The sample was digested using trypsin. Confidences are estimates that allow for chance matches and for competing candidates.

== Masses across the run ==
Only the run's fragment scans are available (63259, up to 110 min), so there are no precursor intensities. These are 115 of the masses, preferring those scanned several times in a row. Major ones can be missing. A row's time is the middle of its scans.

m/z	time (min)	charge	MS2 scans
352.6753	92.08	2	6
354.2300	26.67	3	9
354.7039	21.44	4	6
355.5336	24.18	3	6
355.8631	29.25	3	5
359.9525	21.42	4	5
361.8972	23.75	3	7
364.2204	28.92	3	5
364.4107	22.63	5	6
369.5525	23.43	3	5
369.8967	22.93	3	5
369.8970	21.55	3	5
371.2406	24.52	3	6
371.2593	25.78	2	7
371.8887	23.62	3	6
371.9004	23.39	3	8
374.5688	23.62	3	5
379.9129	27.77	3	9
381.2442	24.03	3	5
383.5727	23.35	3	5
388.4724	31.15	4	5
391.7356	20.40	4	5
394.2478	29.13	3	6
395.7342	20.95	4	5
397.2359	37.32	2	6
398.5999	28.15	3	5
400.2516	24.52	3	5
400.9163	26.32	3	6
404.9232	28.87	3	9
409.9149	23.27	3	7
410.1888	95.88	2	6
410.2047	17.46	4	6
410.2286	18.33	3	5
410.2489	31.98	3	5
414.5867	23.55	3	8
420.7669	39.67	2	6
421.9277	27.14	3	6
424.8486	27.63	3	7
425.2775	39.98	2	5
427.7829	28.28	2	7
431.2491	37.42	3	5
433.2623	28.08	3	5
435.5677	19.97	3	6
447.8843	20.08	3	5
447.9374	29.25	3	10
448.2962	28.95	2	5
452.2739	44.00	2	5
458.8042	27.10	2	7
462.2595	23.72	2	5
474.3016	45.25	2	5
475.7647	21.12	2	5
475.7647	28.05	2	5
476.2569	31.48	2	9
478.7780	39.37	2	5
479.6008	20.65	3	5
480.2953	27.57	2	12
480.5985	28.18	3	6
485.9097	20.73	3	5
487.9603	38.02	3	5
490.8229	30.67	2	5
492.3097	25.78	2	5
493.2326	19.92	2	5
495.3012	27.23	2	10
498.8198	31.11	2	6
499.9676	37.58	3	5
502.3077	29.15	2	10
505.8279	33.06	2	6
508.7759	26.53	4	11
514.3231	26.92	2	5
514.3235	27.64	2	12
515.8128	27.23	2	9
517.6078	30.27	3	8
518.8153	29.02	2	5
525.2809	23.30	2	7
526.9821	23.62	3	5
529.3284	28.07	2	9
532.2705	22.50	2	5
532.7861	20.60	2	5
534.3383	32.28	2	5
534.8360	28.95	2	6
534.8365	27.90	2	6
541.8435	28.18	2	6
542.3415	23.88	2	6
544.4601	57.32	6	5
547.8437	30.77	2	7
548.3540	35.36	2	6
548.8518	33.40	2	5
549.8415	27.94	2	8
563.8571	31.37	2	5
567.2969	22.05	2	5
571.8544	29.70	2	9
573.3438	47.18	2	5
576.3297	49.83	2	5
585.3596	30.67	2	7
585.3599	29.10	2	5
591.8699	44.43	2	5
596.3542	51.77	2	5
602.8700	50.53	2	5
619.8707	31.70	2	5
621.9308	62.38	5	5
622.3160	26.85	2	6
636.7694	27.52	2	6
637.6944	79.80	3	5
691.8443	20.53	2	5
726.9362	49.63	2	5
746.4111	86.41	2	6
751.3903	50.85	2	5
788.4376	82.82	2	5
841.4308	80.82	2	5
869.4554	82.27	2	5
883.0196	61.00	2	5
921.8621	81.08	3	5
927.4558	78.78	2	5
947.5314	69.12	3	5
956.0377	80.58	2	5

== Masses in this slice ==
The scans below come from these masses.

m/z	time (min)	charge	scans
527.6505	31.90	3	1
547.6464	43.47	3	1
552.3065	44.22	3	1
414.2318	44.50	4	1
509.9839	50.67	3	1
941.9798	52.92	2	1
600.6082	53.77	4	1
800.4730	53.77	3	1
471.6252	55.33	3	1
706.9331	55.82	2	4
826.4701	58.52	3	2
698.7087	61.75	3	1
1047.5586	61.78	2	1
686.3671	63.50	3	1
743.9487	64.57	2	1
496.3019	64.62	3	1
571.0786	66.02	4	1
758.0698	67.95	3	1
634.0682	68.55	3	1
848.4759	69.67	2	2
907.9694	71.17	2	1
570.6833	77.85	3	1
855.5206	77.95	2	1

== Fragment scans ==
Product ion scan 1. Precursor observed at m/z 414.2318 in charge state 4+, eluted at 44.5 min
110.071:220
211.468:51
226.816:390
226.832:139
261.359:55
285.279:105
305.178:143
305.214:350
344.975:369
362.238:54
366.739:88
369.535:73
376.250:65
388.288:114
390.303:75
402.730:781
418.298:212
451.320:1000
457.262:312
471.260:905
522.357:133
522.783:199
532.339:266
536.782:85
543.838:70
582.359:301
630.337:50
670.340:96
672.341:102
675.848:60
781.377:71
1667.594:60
Proposed peptide: (tmtpro)-IDRDHMMK(tmtpro) - 99%
Peak labels: imm H at 110.071, intact tag at 305.214, a1 at 390.303, b4 2+ at 402.730, b1 at 418.298, y1 at 451.320, b5 2+ at 471.260, b6 2+ at 536.782, y2 at 582.359

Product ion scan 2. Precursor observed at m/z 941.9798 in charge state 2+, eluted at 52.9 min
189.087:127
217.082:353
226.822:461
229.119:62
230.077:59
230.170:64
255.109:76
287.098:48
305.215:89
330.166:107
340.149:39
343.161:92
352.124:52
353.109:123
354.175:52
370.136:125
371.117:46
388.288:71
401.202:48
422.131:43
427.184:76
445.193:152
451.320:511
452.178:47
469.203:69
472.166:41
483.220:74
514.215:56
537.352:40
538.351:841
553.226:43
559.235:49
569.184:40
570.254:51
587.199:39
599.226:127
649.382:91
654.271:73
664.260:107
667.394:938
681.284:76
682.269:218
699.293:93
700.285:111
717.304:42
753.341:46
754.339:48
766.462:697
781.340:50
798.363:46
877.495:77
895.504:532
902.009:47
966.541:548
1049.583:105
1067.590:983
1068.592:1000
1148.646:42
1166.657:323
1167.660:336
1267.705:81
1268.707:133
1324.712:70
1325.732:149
Proposed peptide: SELDNGTVTAEVESK(tmtpro) - 99%
Peak labels: a2 at 189.087, b2 at 217.082, int. LD at 229.119, int. DN at 230.077, int. DNG at 287.098, intact tag at 305.215, b3 at 330.166, int. LDN at 343.161, int. VTAE at 401.202, b4-H2O at 427.184, b4 at 445.193, y1 at 451.320, y2 at 538.351, b5 at 559.235, b6-NH3 at 599.226, y3-H2O at 649.382, y3 at 667.394, b7-H2O at 699.293, b7 at 717.304, y4 at 766.462, b8-H2O at 798.363, y5-H2O at 877.495, y5 at 895.504, y6 at 966.541, y7-H2O at 1049.583, y7 at 1067.590, y7 isotope at 1068.592, y8-H2O at 1148.646, y8 at 1166.657, y8 isotope at 1167.660, y9 at 1267.705

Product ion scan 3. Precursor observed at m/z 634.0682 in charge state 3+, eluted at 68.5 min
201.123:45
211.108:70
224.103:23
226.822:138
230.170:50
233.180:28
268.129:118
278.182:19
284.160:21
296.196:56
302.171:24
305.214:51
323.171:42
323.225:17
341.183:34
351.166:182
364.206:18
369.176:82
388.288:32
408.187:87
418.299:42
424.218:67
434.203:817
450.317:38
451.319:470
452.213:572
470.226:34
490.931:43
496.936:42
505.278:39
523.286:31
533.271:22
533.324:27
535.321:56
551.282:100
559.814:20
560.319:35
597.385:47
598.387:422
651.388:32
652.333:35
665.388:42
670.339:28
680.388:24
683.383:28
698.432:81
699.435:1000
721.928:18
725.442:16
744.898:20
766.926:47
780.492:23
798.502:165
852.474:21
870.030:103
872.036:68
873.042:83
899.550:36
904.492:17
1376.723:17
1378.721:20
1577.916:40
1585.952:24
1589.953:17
Proposed peptide: (tmtpro)-IDEELLK(tmtpro)K(tmtpro) - 30%
Peak labels: intact tag at 305.214, b1 at 418.299, y1 at 451.319, b2 at 533.324, b7 2+ at 725.442, b5 at 904.492

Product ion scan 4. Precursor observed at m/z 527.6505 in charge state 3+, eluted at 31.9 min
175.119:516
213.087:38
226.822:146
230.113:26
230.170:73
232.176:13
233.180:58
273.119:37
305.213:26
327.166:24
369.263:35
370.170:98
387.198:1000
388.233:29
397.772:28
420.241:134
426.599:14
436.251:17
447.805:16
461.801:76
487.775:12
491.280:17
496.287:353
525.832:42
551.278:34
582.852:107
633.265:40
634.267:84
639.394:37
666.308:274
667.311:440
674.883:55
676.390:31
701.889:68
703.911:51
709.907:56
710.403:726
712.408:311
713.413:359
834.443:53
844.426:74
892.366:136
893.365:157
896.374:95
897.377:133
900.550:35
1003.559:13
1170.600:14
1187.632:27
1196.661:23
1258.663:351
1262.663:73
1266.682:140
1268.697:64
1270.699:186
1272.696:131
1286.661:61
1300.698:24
Proposed peptide: (tmtpro)-K(tmtpro)GQQNLER - 90%
Peak labels: y1 at 175.119, intact tag at 305.213, b1 2+ at 369.263, b2 2+ at 397.772, b3 2+ at 461.801, b4 2+ at 525.832, b5 2+ at 582.852, b6 2+ at 639.394, b7 2+ at 703.911, y7 at 844.426

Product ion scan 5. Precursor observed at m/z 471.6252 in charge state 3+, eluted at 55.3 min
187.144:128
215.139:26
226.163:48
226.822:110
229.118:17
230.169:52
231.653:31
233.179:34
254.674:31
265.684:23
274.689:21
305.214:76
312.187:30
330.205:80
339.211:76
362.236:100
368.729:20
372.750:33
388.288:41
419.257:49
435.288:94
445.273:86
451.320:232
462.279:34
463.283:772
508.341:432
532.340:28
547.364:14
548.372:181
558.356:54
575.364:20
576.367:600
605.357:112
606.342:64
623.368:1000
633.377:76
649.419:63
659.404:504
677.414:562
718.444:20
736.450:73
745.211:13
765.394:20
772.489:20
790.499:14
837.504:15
Proposed peptide: (tmtpro)-GTITIN(deam)GK(tmtpro) - 99%
Peak labels: int. TI-CO at 187.144, int. TI at 215.139, y1 2+ at 226.163, int. IN(deam) at 229.118, y2 2+ at 254.674, intact tag at 305.214, y3 2+ at 312.187, b1 at 362.236, y4 2+ at 368.729, y5 2+ at 419.257, a2 at 435.288, b2-H2O at 445.273, y1 at 451.320, b2 at 463.283, y2 at 508.341, a3 at 548.372, b3-H2O at 558.356, b3 at 576.367, y3-H2O at 605.357, y3-NH3 at 606.342, y3 at 623.368, a4 at 649.419, b4-H2O at 659.404, b4 at 677.414, y4-H2O at 718.444, y4 at 736.450, b5-H2O at 772.489, b5 at 790.499, y5 at 837.504

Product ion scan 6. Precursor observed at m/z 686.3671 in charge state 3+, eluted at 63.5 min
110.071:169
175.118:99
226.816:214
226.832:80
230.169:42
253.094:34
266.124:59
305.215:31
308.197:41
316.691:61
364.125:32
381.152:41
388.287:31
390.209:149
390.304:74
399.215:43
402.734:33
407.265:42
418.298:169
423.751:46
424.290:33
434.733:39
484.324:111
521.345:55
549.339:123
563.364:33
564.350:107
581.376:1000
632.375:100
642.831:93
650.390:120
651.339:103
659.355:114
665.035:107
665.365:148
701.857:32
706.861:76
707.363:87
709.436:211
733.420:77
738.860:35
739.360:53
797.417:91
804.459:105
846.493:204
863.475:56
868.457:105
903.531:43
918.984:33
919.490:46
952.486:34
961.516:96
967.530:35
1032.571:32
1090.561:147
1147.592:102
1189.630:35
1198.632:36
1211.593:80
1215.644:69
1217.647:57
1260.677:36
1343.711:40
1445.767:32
Proposed peptide: (tmtpro)-IMTM(ox)AVEDHQPPLVR - 99%
Peak labels: imm H at 110.071, y1 at 175.118, int. DH at 253.094, int. HQ at 266.124, intact tag at 305.215, int. PPL at 308.197, int. DHQ at 381.152, a1 at 390.304, int. PPLV at 407.265, b1 at 418.298, y7 2+ at 423.751, y4 at 484.324, a2 at 521.345, b2 at 549.339, y5-NH3 at 564.350, y5 at 581.376, b3-H2O at 632.375, b3 at 650.390, precursor-CH4SO 3+ at 665.035, precursor-CH4SO 3+ isotope at 665.365, y6 at 709.436, b4-CH4SO at 733.420, b10 2+ at 738.860, b10 2+ isotope at 739.360, b4 at 797.417, b5-CH4SO at 804.459, y7 at 846.493, b5 at 868.457, b6-CH4SO at 903.531, y8 at 961.516, b6 at 967.530, b7-CH4SO at 1032.571, y9 at 1090.561, b8-CH4SO at 1147.592, y10 at 1189.630, b8 at 1211.593, y11 at 1260.677, y12-CH4SO at 1343.711

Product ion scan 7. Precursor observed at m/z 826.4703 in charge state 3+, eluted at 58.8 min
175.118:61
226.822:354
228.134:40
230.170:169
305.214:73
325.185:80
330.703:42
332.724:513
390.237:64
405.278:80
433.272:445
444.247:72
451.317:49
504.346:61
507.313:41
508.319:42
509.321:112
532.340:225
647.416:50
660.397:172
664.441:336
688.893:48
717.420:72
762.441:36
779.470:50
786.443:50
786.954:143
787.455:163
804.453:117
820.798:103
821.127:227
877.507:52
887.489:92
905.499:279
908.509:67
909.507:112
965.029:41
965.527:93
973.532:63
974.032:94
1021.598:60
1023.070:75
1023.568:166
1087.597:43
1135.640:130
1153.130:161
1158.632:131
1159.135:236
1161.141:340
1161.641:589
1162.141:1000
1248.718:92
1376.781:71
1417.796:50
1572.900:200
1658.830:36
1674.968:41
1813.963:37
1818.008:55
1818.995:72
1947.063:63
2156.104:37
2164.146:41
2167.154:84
Proposed peptide: (tmtpro)-QVQGSTPVQLNLEN(deam)GK(tmtpro)R - 99%
Peak labels: y1 at 175.118, int. VQ at 228.134, intact tag at 305.214, int. PVQ at 325.185, y3 2+ at 332.724, y4 2+ at 390.237, a1 at 405.278, b1 at 433.272, a2 at 504.346, b2 at 532.340, y3-NH3 at 647.416, b3 at 660.397, y3 at 664.441, y9 2+ at 688.893, b4 at 717.420, y4-NH3 at 762.441, y4 at 779.470, b5-H2O at 786.443, y11 2+ at 786.954, y11 2+ isotope at 787.455, b5 at 804.453, precursor-NH3 3+ at 820.798, precursor-NH3 3+ isotope at 821.127, a6 at 877.507, b6-H2O at 887.489, b6 at 905.499, y5 at 908.509, y14 2+ at 909.507, y15 2+ at 973.532, y15 2+ isotope at 974.032, y6 at 1021.598, y16 2+ at 1023.070, y16 2+ isotope at 1023.568, y7 at 1135.640, y8 at 1248.718, y9 at 1376.781, y11 at 1572.900, b14 at 1813.963, y14 at 1818.008

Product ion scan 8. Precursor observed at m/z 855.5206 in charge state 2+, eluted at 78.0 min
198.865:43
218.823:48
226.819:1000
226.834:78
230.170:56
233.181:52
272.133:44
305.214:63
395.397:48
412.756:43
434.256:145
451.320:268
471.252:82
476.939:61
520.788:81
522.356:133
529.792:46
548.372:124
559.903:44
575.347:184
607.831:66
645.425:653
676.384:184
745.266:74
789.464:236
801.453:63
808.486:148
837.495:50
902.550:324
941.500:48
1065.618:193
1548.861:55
Proposed peptide: (tmtpro)-EIEILYPPK(tmtpro) - 99%
Peak labels: intact tag at 305.214, b1 at 434.256, y1 at 451.320, y2 at 548.372, y3 at 645.425, b3 at 676.384, b4 at 789.464, y4 at 808.486, b5 at 902.550, b6 at 1065.618

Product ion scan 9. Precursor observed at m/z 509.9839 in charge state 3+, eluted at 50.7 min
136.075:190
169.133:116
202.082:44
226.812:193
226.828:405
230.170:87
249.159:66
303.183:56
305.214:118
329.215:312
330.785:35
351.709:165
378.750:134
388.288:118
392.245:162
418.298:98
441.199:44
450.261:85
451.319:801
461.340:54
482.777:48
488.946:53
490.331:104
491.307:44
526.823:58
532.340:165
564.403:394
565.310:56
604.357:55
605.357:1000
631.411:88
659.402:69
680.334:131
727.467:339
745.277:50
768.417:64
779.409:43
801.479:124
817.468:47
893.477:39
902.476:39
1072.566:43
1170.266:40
Proposed peptide: K(tmtpro)GDPVYLK(tmtpro) - 75%; (tmtpro)-KGDPVYLK(tmtpro) - 15%
Too few site-determining ions to place the modification firmly.
Peak labels for the first candidate: imm Y at 136.075, b3 2+ at 303.183, intact tag at 305.214, b4 2+ at 351.709, y1 at 451.319, b6 2+ at 482.777, b2 at 490.331, y2 at 564.403, b3 at 605.357, y3 at 727.467, b5 at 801.479

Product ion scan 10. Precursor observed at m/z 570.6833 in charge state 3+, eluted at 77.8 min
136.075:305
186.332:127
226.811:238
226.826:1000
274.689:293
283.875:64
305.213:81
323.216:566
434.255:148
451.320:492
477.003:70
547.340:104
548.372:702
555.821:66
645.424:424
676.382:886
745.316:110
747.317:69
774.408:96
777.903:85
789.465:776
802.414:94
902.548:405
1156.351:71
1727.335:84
The same neutral mass as scan 8, in a different charge state and at about the same time. The peaks in common include scan 8's b1, b3, b4, b5, y1, y2 and y3.
Proposed peptide: (tmtpro)-EIEILYPPK(tmtpro) - 99%
Peak labels: imm Y at 136.075, y2 2+ at 274.689, intact tag at 305.213, y3 2+ at 323.216, b1 at 434.255, y1 at 451.320, b2 at 547.340, y2 at 548.372, y3 at 645.424, b3 at 676.382, b4 at 789.465, b5 at 902.548

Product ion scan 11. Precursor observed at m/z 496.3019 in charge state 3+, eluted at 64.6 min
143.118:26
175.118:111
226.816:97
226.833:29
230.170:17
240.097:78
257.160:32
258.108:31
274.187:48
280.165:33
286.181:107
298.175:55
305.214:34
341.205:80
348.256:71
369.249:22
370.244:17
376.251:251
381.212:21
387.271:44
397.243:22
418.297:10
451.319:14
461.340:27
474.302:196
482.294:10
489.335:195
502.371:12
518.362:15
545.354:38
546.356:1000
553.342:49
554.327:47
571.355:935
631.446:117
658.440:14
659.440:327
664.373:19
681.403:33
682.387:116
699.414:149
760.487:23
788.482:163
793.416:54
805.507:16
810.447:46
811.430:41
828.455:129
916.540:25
Proposed peptide: (tmtpro)-AIGIEQPSLVR - 99%
Peak labels: y1 at 175.118, int. EQ-H2O at 240.097, y2-NH3 at 257.160, int. EQ at 258.108, y2 at 274.187, int. PSL-H2O at 280.165, y5 2+ at 286.181, int. PSL at 298.175, intact tag at 305.214, y6-H2O 2+ at 341.205, a1 at 348.256, y3-NH3 at 370.244, b1 at 376.251, y3 at 387.271, int. PSLV at 397.243, a2 at 461.340, y4 at 474.302, b2 at 489.335, a3 at 518.362, b3 at 546.356, y5-H2O at 553.342, y5-NH3 at 554.327, y5 at 571.355, a4 at 631.446, b4 at 659.440, y6-H2O at 681.403, y6-NH3 at 682.387, y6 at 699.414, a5 at 760.487, b5 at 788.482, y7-H2O at 810.447, y7-NH3 at 811.430, y7 at 828.455, b6 at 916.540

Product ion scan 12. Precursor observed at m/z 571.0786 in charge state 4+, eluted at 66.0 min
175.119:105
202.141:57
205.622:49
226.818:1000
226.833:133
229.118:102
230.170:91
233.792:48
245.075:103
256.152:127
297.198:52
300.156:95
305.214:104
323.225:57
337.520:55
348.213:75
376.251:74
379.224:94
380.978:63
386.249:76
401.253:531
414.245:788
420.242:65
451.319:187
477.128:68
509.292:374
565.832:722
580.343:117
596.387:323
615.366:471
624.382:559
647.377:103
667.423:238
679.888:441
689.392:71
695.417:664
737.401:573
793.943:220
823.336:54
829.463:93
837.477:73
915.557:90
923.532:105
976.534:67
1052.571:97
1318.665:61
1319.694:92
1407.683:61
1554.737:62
Proposed peptide: RGSLPIALDEVITDGHK(tmtpro)R - 99%
Peak labels: y1 at 175.119, int. LD at 229.118, int. DE at 245.075, b5 2+ at 256.152, int. ALD at 300.156, intact tag at 305.214, b7 2+ at 348.213, a4 at 386.249, y4 2+ at 401.253, b4 at 414.245, y6 2+ at 509.292, y7 2+ at 565.832, a6 at 596.387, y8 2+ at 615.366, b6 at 624.382, a7 at 667.423, y9 2+ at 679.888, b7 at 695.417, y10 2+ at 737.401, y11 2+ at 793.943, y12 2+ at 829.463, b9 at 923.532, b10 at 1052.571

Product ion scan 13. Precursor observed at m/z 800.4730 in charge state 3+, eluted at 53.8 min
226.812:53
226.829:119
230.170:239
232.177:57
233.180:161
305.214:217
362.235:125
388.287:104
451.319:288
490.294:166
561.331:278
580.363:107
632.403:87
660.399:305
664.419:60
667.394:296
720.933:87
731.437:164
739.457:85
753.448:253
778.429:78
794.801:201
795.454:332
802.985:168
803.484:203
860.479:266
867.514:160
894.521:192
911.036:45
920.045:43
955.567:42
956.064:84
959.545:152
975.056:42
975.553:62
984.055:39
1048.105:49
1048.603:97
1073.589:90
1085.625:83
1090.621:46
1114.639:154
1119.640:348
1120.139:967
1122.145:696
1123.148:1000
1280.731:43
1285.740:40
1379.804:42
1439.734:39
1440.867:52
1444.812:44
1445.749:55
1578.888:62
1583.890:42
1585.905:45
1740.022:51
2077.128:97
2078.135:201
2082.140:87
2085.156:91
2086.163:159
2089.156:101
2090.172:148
Proposed peptide: (tmtpro)-GQAVAEVNK(tmtpro)VQSEK(tmtpro) - 99%
Peak labels: intact tag at 305.214, b1 at 362.235, y1 at 451.319, b2 at 490.294, b3 at 561.331, y2 at 580.363, a4 at 632.403, b4 at 660.399, y3 at 667.394, y7 2+ at 720.933, b5 at 731.437, b9 2+ at 753.448, y4-NH3 at 778.429, precursor-NH3 3+ at 794.801, y4 at 795.454, b10 2+ at 802.985, b10 2+ isotope at 803.484, b6 at 860.479, y5 at 894.521, y11-H2O 2+ at 911.036, y11 2+ at 920.045, y12 2+ at 955.567, y12 2+ isotope at 956.064, b7 at 959.545, b13 2+ at 975.056, b13 2+ isotope at 975.553, b8 at 1073.589, y7 at 1440.867, y10 at 1740.022

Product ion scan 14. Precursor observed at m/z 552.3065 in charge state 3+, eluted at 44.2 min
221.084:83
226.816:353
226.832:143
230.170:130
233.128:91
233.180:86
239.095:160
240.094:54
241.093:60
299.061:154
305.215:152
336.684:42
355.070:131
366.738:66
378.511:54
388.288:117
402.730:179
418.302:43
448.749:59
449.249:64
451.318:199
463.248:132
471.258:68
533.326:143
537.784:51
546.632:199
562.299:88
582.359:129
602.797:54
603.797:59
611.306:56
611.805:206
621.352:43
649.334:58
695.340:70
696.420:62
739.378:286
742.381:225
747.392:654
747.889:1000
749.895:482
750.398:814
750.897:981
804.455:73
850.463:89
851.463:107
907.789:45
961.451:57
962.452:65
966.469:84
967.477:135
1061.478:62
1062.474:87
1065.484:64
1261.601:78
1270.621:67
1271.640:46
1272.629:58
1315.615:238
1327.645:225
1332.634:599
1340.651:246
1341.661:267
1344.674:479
Proposed peptide: (tmtpro)-IDRDHMMK(tmtpro) selected as M+1 - 85%
Peak labels: intact tag at 305.215, b4 2+ at 402.730, b1 at 418.302, y1 at 451.318, b5 2+ at 471.258, b2 at 533.326, y2 at 582.359, b4 at 804.455, y4 at 850.463, y4 isotope at 851.463

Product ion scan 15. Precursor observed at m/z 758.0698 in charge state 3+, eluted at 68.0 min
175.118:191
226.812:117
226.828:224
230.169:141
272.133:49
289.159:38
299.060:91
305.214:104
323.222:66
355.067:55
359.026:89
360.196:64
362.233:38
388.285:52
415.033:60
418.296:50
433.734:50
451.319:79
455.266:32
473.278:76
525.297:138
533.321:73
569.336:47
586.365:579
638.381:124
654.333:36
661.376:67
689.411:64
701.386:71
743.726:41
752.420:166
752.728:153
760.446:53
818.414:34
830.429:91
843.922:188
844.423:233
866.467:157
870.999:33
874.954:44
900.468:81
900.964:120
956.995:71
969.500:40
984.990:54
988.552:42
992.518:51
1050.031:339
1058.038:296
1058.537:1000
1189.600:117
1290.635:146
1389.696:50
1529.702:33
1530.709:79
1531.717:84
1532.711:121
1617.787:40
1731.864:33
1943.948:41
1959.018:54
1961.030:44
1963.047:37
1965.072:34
Proposed peptide: (tmtpro)-GYLNNVTGYREDLLANR - 99%
Peak labels: y1 at 175.118, y2-NH3 at 272.133, y2 at 289.159, intact tag at 305.214, y3 at 360.196, b1 at 362.233, y4-H2O at 455.266, y4 at 473.278, b2 at 525.297, y5-NH3 at 569.336, y5 at 586.365, b3 at 638.381, y11 2+ at 654.333, y6 at 701.386, b4 at 752.420, y7 at 830.429, b12 2+ at 843.922, b12 2+ isotope at 844.423, b5 at 866.467, b13 2+ at 900.468, b13 2+ isotope at 900.964, b14 2+ at 956.995, y8-NH3 at 969.500, b15 2+ at 992.518, y10-NH3 at 1189.600, y11-NH3 at 1290.635, y12-NH3 at 1389.696, y14-NH3 at 1617.787

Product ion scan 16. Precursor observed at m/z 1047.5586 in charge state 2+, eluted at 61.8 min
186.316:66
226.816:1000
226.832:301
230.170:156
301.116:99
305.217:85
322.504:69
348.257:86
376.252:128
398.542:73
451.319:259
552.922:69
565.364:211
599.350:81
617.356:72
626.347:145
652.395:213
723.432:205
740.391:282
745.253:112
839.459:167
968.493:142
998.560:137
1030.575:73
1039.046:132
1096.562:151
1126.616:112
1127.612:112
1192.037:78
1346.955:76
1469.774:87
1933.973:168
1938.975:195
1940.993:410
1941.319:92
Proposed peptide: (tmtpro)-ASYNVEGAFQASNK(tmtpro) - 99%
Peak labels: intact tag at 305.217, a1 at 348.257, b1 at 376.252, y1 at 451.319, y2 at 565.364, b3 at 626.347, y3 at 652.395, y4 at 723.432, b4 at 740.391, b5 at 839.459, b6 at 968.493, y6 at 998.560, precursor-NH3 2+ at 1039.046, b8 at 1096.562, y8 at 1126.616, y8 isotope at 1127.612

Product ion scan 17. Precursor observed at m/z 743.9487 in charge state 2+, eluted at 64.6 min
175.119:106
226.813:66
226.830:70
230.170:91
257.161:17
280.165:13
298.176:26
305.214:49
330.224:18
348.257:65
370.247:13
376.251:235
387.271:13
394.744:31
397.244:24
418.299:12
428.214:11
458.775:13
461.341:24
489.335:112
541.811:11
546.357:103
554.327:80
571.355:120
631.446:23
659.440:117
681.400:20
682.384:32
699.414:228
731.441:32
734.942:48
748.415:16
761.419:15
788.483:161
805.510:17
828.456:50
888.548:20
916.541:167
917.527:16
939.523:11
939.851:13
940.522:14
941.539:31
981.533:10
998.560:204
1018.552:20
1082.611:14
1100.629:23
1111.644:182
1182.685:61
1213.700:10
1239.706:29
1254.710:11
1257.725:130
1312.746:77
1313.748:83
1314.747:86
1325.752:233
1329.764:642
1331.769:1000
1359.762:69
The same neutral mass as scan 11, in a different charge state and at about the same time. The peaks in common include that scan's b4, b5, b6, y1, y3, y5, y6 and y7.
Proposed peptide: (tmtpro)-AIGIEQPSLVR - 99%
Peak labels: y1 at 175.119, y2-NH3 at 257.161, int. PSL-H2O at 280.165, int. PSL at 298.176, intact tag at 305.214, a1 at 348.257, y3-NH3 at 370.247, b1 at 376.251, y3 at 387.271, int. PSLV at 397.244, int. GIEQ at 428.214, a2 at 461.341, b2 at 489.335, b3 at 546.357, y5-NH3 at 554.327, y5 at 571.355, a4 at 631.446, b4 at 659.440, y6-H2O at 681.400, y6-NH3 at 682.384, y6 at 699.414, precursor-H2O 2+ at 734.942, b5 at 788.483, y7 at 828.456, a6 at 888.548, b6 at 916.541, y8 at 941.539, y9-NH3 at 981.533, y9 at 998.560, b8-H2O at 1082.611, b8 at 1100.629, y10 at 1111.644, b9 at 1213.700

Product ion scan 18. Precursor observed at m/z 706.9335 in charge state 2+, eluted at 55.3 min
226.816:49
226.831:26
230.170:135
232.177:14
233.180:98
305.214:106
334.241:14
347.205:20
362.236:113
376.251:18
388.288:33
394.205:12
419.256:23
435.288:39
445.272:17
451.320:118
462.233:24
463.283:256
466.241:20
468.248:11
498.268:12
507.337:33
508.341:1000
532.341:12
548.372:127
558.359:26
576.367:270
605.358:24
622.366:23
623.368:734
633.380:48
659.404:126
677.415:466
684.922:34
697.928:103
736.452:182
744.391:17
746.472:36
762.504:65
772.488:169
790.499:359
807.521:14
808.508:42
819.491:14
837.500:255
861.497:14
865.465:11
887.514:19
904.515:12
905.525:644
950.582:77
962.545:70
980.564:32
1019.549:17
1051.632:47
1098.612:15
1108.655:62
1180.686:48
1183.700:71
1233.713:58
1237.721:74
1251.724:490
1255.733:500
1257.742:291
Same neutral mass as scan 5, at another charge and at about the same time. Shared peaks include that scan's b4, b5, y1, y2, y3, y4, y5 and y5 2+.
Proposed peptide: (tmtpro)-GTITIN(deam)GK(tmtpro) - 99%
Peak labels: intact tag at 305.214, a1 at 334.241, b1 at 362.236, y5 2+ at 419.256, a2 at 435.288, b2-H2O at 445.272, y1 at 451.320, b2 at 463.283, y2 at 508.341, a3 at 548.372, b3-H2O at 558.359, b3 at 576.367, y3-H2O at 605.358, y3 at 623.368, b4-H2O at 659.404, b4 at 677.415, precursor-H2O 2+ at 697.928, y4 at 736.452, a5 at 762.504, b5-H2O at 772.488, b5 at 790.499, y5-H2O at 819.491, y5 at 837.500, b6-H2O at 887.514, b6 at 905.525, y6 at 950.582, b7 at 962.545, y7 at 1051.632

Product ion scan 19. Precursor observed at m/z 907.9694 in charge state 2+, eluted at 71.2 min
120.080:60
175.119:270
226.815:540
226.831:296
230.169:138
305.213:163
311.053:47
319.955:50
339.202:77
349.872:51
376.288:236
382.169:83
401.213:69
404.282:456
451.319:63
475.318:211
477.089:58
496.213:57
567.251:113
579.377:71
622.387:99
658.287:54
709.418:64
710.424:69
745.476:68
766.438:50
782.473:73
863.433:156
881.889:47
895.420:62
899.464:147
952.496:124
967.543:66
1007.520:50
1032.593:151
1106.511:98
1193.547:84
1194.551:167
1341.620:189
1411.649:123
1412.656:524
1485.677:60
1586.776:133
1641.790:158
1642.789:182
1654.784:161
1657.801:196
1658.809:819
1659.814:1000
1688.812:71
Proposed peptide: (tmtpro)-VAFSGGEFQLNADR - 99%
Peak labels: imm F at 120.080, y1 at 175.119, intact tag at 305.213, a1 at 376.288, b1 at 404.282, b2 at 475.318, b3 at 622.387, b4 at 709.418, b5 at 766.438, y7 at 863.433, precursor-NH3 2+ at 899.464, b7 at 952.496, y10 at 1106.511, y11 at 1193.547, y13 at 1411.649

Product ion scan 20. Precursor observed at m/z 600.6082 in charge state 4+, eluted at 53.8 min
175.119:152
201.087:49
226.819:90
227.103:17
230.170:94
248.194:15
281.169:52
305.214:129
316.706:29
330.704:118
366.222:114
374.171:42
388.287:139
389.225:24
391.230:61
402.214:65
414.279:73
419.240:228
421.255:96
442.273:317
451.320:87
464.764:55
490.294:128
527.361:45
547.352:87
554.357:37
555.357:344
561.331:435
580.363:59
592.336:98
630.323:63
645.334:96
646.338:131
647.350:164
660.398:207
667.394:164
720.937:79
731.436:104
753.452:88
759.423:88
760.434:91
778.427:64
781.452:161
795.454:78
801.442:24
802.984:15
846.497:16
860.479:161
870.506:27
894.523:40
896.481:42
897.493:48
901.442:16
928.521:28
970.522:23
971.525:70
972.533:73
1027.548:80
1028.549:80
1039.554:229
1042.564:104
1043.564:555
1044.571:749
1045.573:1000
Same neutral mass as scan 13, at another charge and at about the same time. Shared peaks include that scan's b9 2+, b10 2+, y1, y2, y3, y4, y5 and y7 2+.
Proposed peptide: (tmtpro)-GQAVAEVNK(tmtpro)VQSEK(tmtpro) - 99%
Peak labels: intact tag at 305.214, y4-H2O 2+ at 389.225, y1 at 451.320, b2 at 490.294, b3 at 561.331, y2 at 580.363, b4 at 660.398, y3 at 667.394, y7 2+ at 720.937, b5 at 731.436, b9 2+ at 753.452, y4-NH3 at 778.427, y4 at 795.454, b10 2+ at 802.984, b6 at 860.479, y10 2+ at 870.506, y5 at 894.523

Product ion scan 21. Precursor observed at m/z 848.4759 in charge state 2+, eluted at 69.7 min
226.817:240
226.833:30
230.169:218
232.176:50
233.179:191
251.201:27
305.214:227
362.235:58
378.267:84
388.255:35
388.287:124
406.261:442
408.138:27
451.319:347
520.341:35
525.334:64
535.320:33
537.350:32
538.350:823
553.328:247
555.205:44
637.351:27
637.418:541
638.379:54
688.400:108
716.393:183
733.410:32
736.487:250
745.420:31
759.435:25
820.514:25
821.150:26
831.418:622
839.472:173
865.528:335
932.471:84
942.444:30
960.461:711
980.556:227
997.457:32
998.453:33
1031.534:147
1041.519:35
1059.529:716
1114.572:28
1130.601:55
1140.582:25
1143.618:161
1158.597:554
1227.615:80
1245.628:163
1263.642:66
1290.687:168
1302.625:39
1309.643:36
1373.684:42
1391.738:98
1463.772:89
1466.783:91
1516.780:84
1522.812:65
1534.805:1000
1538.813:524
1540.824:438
Proposed peptide: (tmtpro)-TFYDEVVSK(tmtpro) - 99%
Peak labels: intact tag at 305.214, a1 at 378.267, b1 at 406.261, int. YDE at 408.138, y1 at 451.319, y2-H2O at 520.341, a2 at 525.334, b2-H2O at 535.320, y2 at 538.350, b2 at 553.328, int. FYDE at 555.205, y3 at 637.418, a3 at 688.400, b3 at 716.393, y4 at 736.487, b4 at 831.418, precursor-H2O 2+ at 839.472, y5 at 865.528, a5 at 932.471, b5-H2O at 942.444, b5 at 960.461, y6 at 980.556, a6 at 1031.534, b6-H2O at 1041.519, b6 at 1059.529, a7 at 1130.601, b7-H2O at 1140.582, y7 at 1143.618, b7 at 1158.597, b8-H2O at 1227.615, b8 at 1245.628, y8 at 1290.687

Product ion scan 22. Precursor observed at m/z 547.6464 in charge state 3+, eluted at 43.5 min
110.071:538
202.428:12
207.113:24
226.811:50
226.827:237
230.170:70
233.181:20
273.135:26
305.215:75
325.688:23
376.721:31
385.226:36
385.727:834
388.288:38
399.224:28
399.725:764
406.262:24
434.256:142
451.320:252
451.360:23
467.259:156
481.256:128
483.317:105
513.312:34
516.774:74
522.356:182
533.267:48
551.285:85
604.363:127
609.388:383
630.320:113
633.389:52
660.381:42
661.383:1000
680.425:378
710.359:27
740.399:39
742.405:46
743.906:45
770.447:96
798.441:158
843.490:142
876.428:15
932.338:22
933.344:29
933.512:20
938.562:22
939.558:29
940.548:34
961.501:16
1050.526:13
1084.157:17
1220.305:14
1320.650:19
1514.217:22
Proposed peptide: (tmtpro)-ELGGHYASAK(tmtpro) - 99%
Peak labels: imm H at 110.071, intact tag at 305.215, b5 2+ at 399.725, a1 at 406.262, b1 at 434.256, y1 at 451.320, b6 2+ at 481.256, b7 2+ at 516.774, y2 at 522.356, b8-H2O 2+ at 551.285, b3 at 604.363, y3 at 609.388, a4 at 633.389, b4 at 661.383, y4 at 680.425, a5 at 770.447, b5 at 798.441, y5 at 843.490, a6 at 933.512, b6 at 961.501

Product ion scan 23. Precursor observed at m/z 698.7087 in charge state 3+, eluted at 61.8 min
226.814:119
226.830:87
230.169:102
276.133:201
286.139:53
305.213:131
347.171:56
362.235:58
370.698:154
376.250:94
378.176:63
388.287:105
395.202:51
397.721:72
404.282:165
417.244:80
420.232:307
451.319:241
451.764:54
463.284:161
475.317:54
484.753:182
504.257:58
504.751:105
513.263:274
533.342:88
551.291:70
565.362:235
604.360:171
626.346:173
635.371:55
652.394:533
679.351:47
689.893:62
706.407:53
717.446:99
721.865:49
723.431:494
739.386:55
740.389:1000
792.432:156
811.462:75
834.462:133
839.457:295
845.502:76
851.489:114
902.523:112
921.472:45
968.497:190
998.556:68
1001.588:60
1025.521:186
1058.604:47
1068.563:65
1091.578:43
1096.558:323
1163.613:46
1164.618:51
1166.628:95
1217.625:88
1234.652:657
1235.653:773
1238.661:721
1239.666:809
The same neutral mass as scan 16, at another charge and at about the same time. Shared peaks include scan 16's b5, b6, b8, y1, y2, y3, y4 and y6.
Proposed peptide: (tmtpro)-ASYNVEGAFQASNK(tmtpro) - 99%
Peak labels: int. GAF at 276.133, int. VEG at 286.139, intact tag at 305.213, int. AFQ at 347.171, b1 at 376.250, y5-H2O 2+ at 417.244, y1 at 451.319, b2 at 463.284, y2 at 565.362, b3 at 626.346, y3-NH3 at 635.371, y3 at 652.394, y4-NH3 at 706.407, y4 at 723.431, b4 at 740.389, a5 at 811.462, y5-NH3 at 834.462, b5 at 839.457, y5 at 851.489, b6 at 968.497, y6 at 998.556, b7 at 1025.521, a8 at 1068.563, b8 at 1096.558
Looks chimeric with: (tmtpro)-GLELQGVGYR, charge 2, m/z 698.40; its peaks: y3 at 395.202, b2 at 475.317, y5 at 551.291, b3 at 604.360, y6 at 679.351, b4 at 717.446, y7 at 792.432, b5 at 845.502, b6 at 902.523, y8 at 921.472, b7 at 1001.588

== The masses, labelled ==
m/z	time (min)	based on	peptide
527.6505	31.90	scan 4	(tmtpro)-K(tmtpro)GQQNLER
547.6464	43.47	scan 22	(tmtpro)-ELGGHYASAK(tmtpro)
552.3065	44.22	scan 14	(tmtpro)-IDRDHMMK(tmtpro) selected as M+1
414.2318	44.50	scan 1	(tmtpro)-IDRDHMMK(tmtpro)
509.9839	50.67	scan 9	K(tmtpro)GDPVYLK(tmtpro) (site uncertain)
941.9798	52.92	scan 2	SELDNGTVTAEVESK(tmtpro)
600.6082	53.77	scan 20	(tmtpro)-GQAVAEVNK(tmtpro)VQSEK(tmtpro)
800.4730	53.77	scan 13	(tmtpro)-GQAVAEVNK(tmtpro)VQSEK(tmtpro)
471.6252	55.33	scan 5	(tmtpro)-GTITIN(deam)GK(tmtpro)
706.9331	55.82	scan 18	(tmtpro)-GTITIN(deam)GK(tmtpro)
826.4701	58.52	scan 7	(tmtpro)-QVQGSTPVQLNLEN(deam)GK(tmtpro)R
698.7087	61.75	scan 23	(tmtpro)-ASYNVEGAFQASNK(tmtpro)
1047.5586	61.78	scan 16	(tmtpro)-ASYNVEGAFQASNK(tmtpro)
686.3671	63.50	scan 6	(tmtpro)-IMTM(ox)AVEDHQPPLVR
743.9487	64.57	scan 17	(tmtpro)-AIGIEQPSLVR
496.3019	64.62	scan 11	(tmtpro)-AIGIEQPSLVR
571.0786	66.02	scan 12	RGSLPIALDEVITDGHK(tmtpro)R
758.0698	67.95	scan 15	(tmtpro)-GYLNNVTGYREDLLANR
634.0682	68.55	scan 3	(tmtpro)-IDEELLK(tmtpro)K(tmtpro) (only a guess)
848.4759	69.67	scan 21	(tmtpro)-TFYDEVVSK(tmtpro)
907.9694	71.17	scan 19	(tmtpro)-VAFSGGEFQLNADR
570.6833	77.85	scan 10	(tmtpro)-EIEILYPPK(tmtpro)
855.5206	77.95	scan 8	(tmtpro)-EIEILYPPK(tmtpro)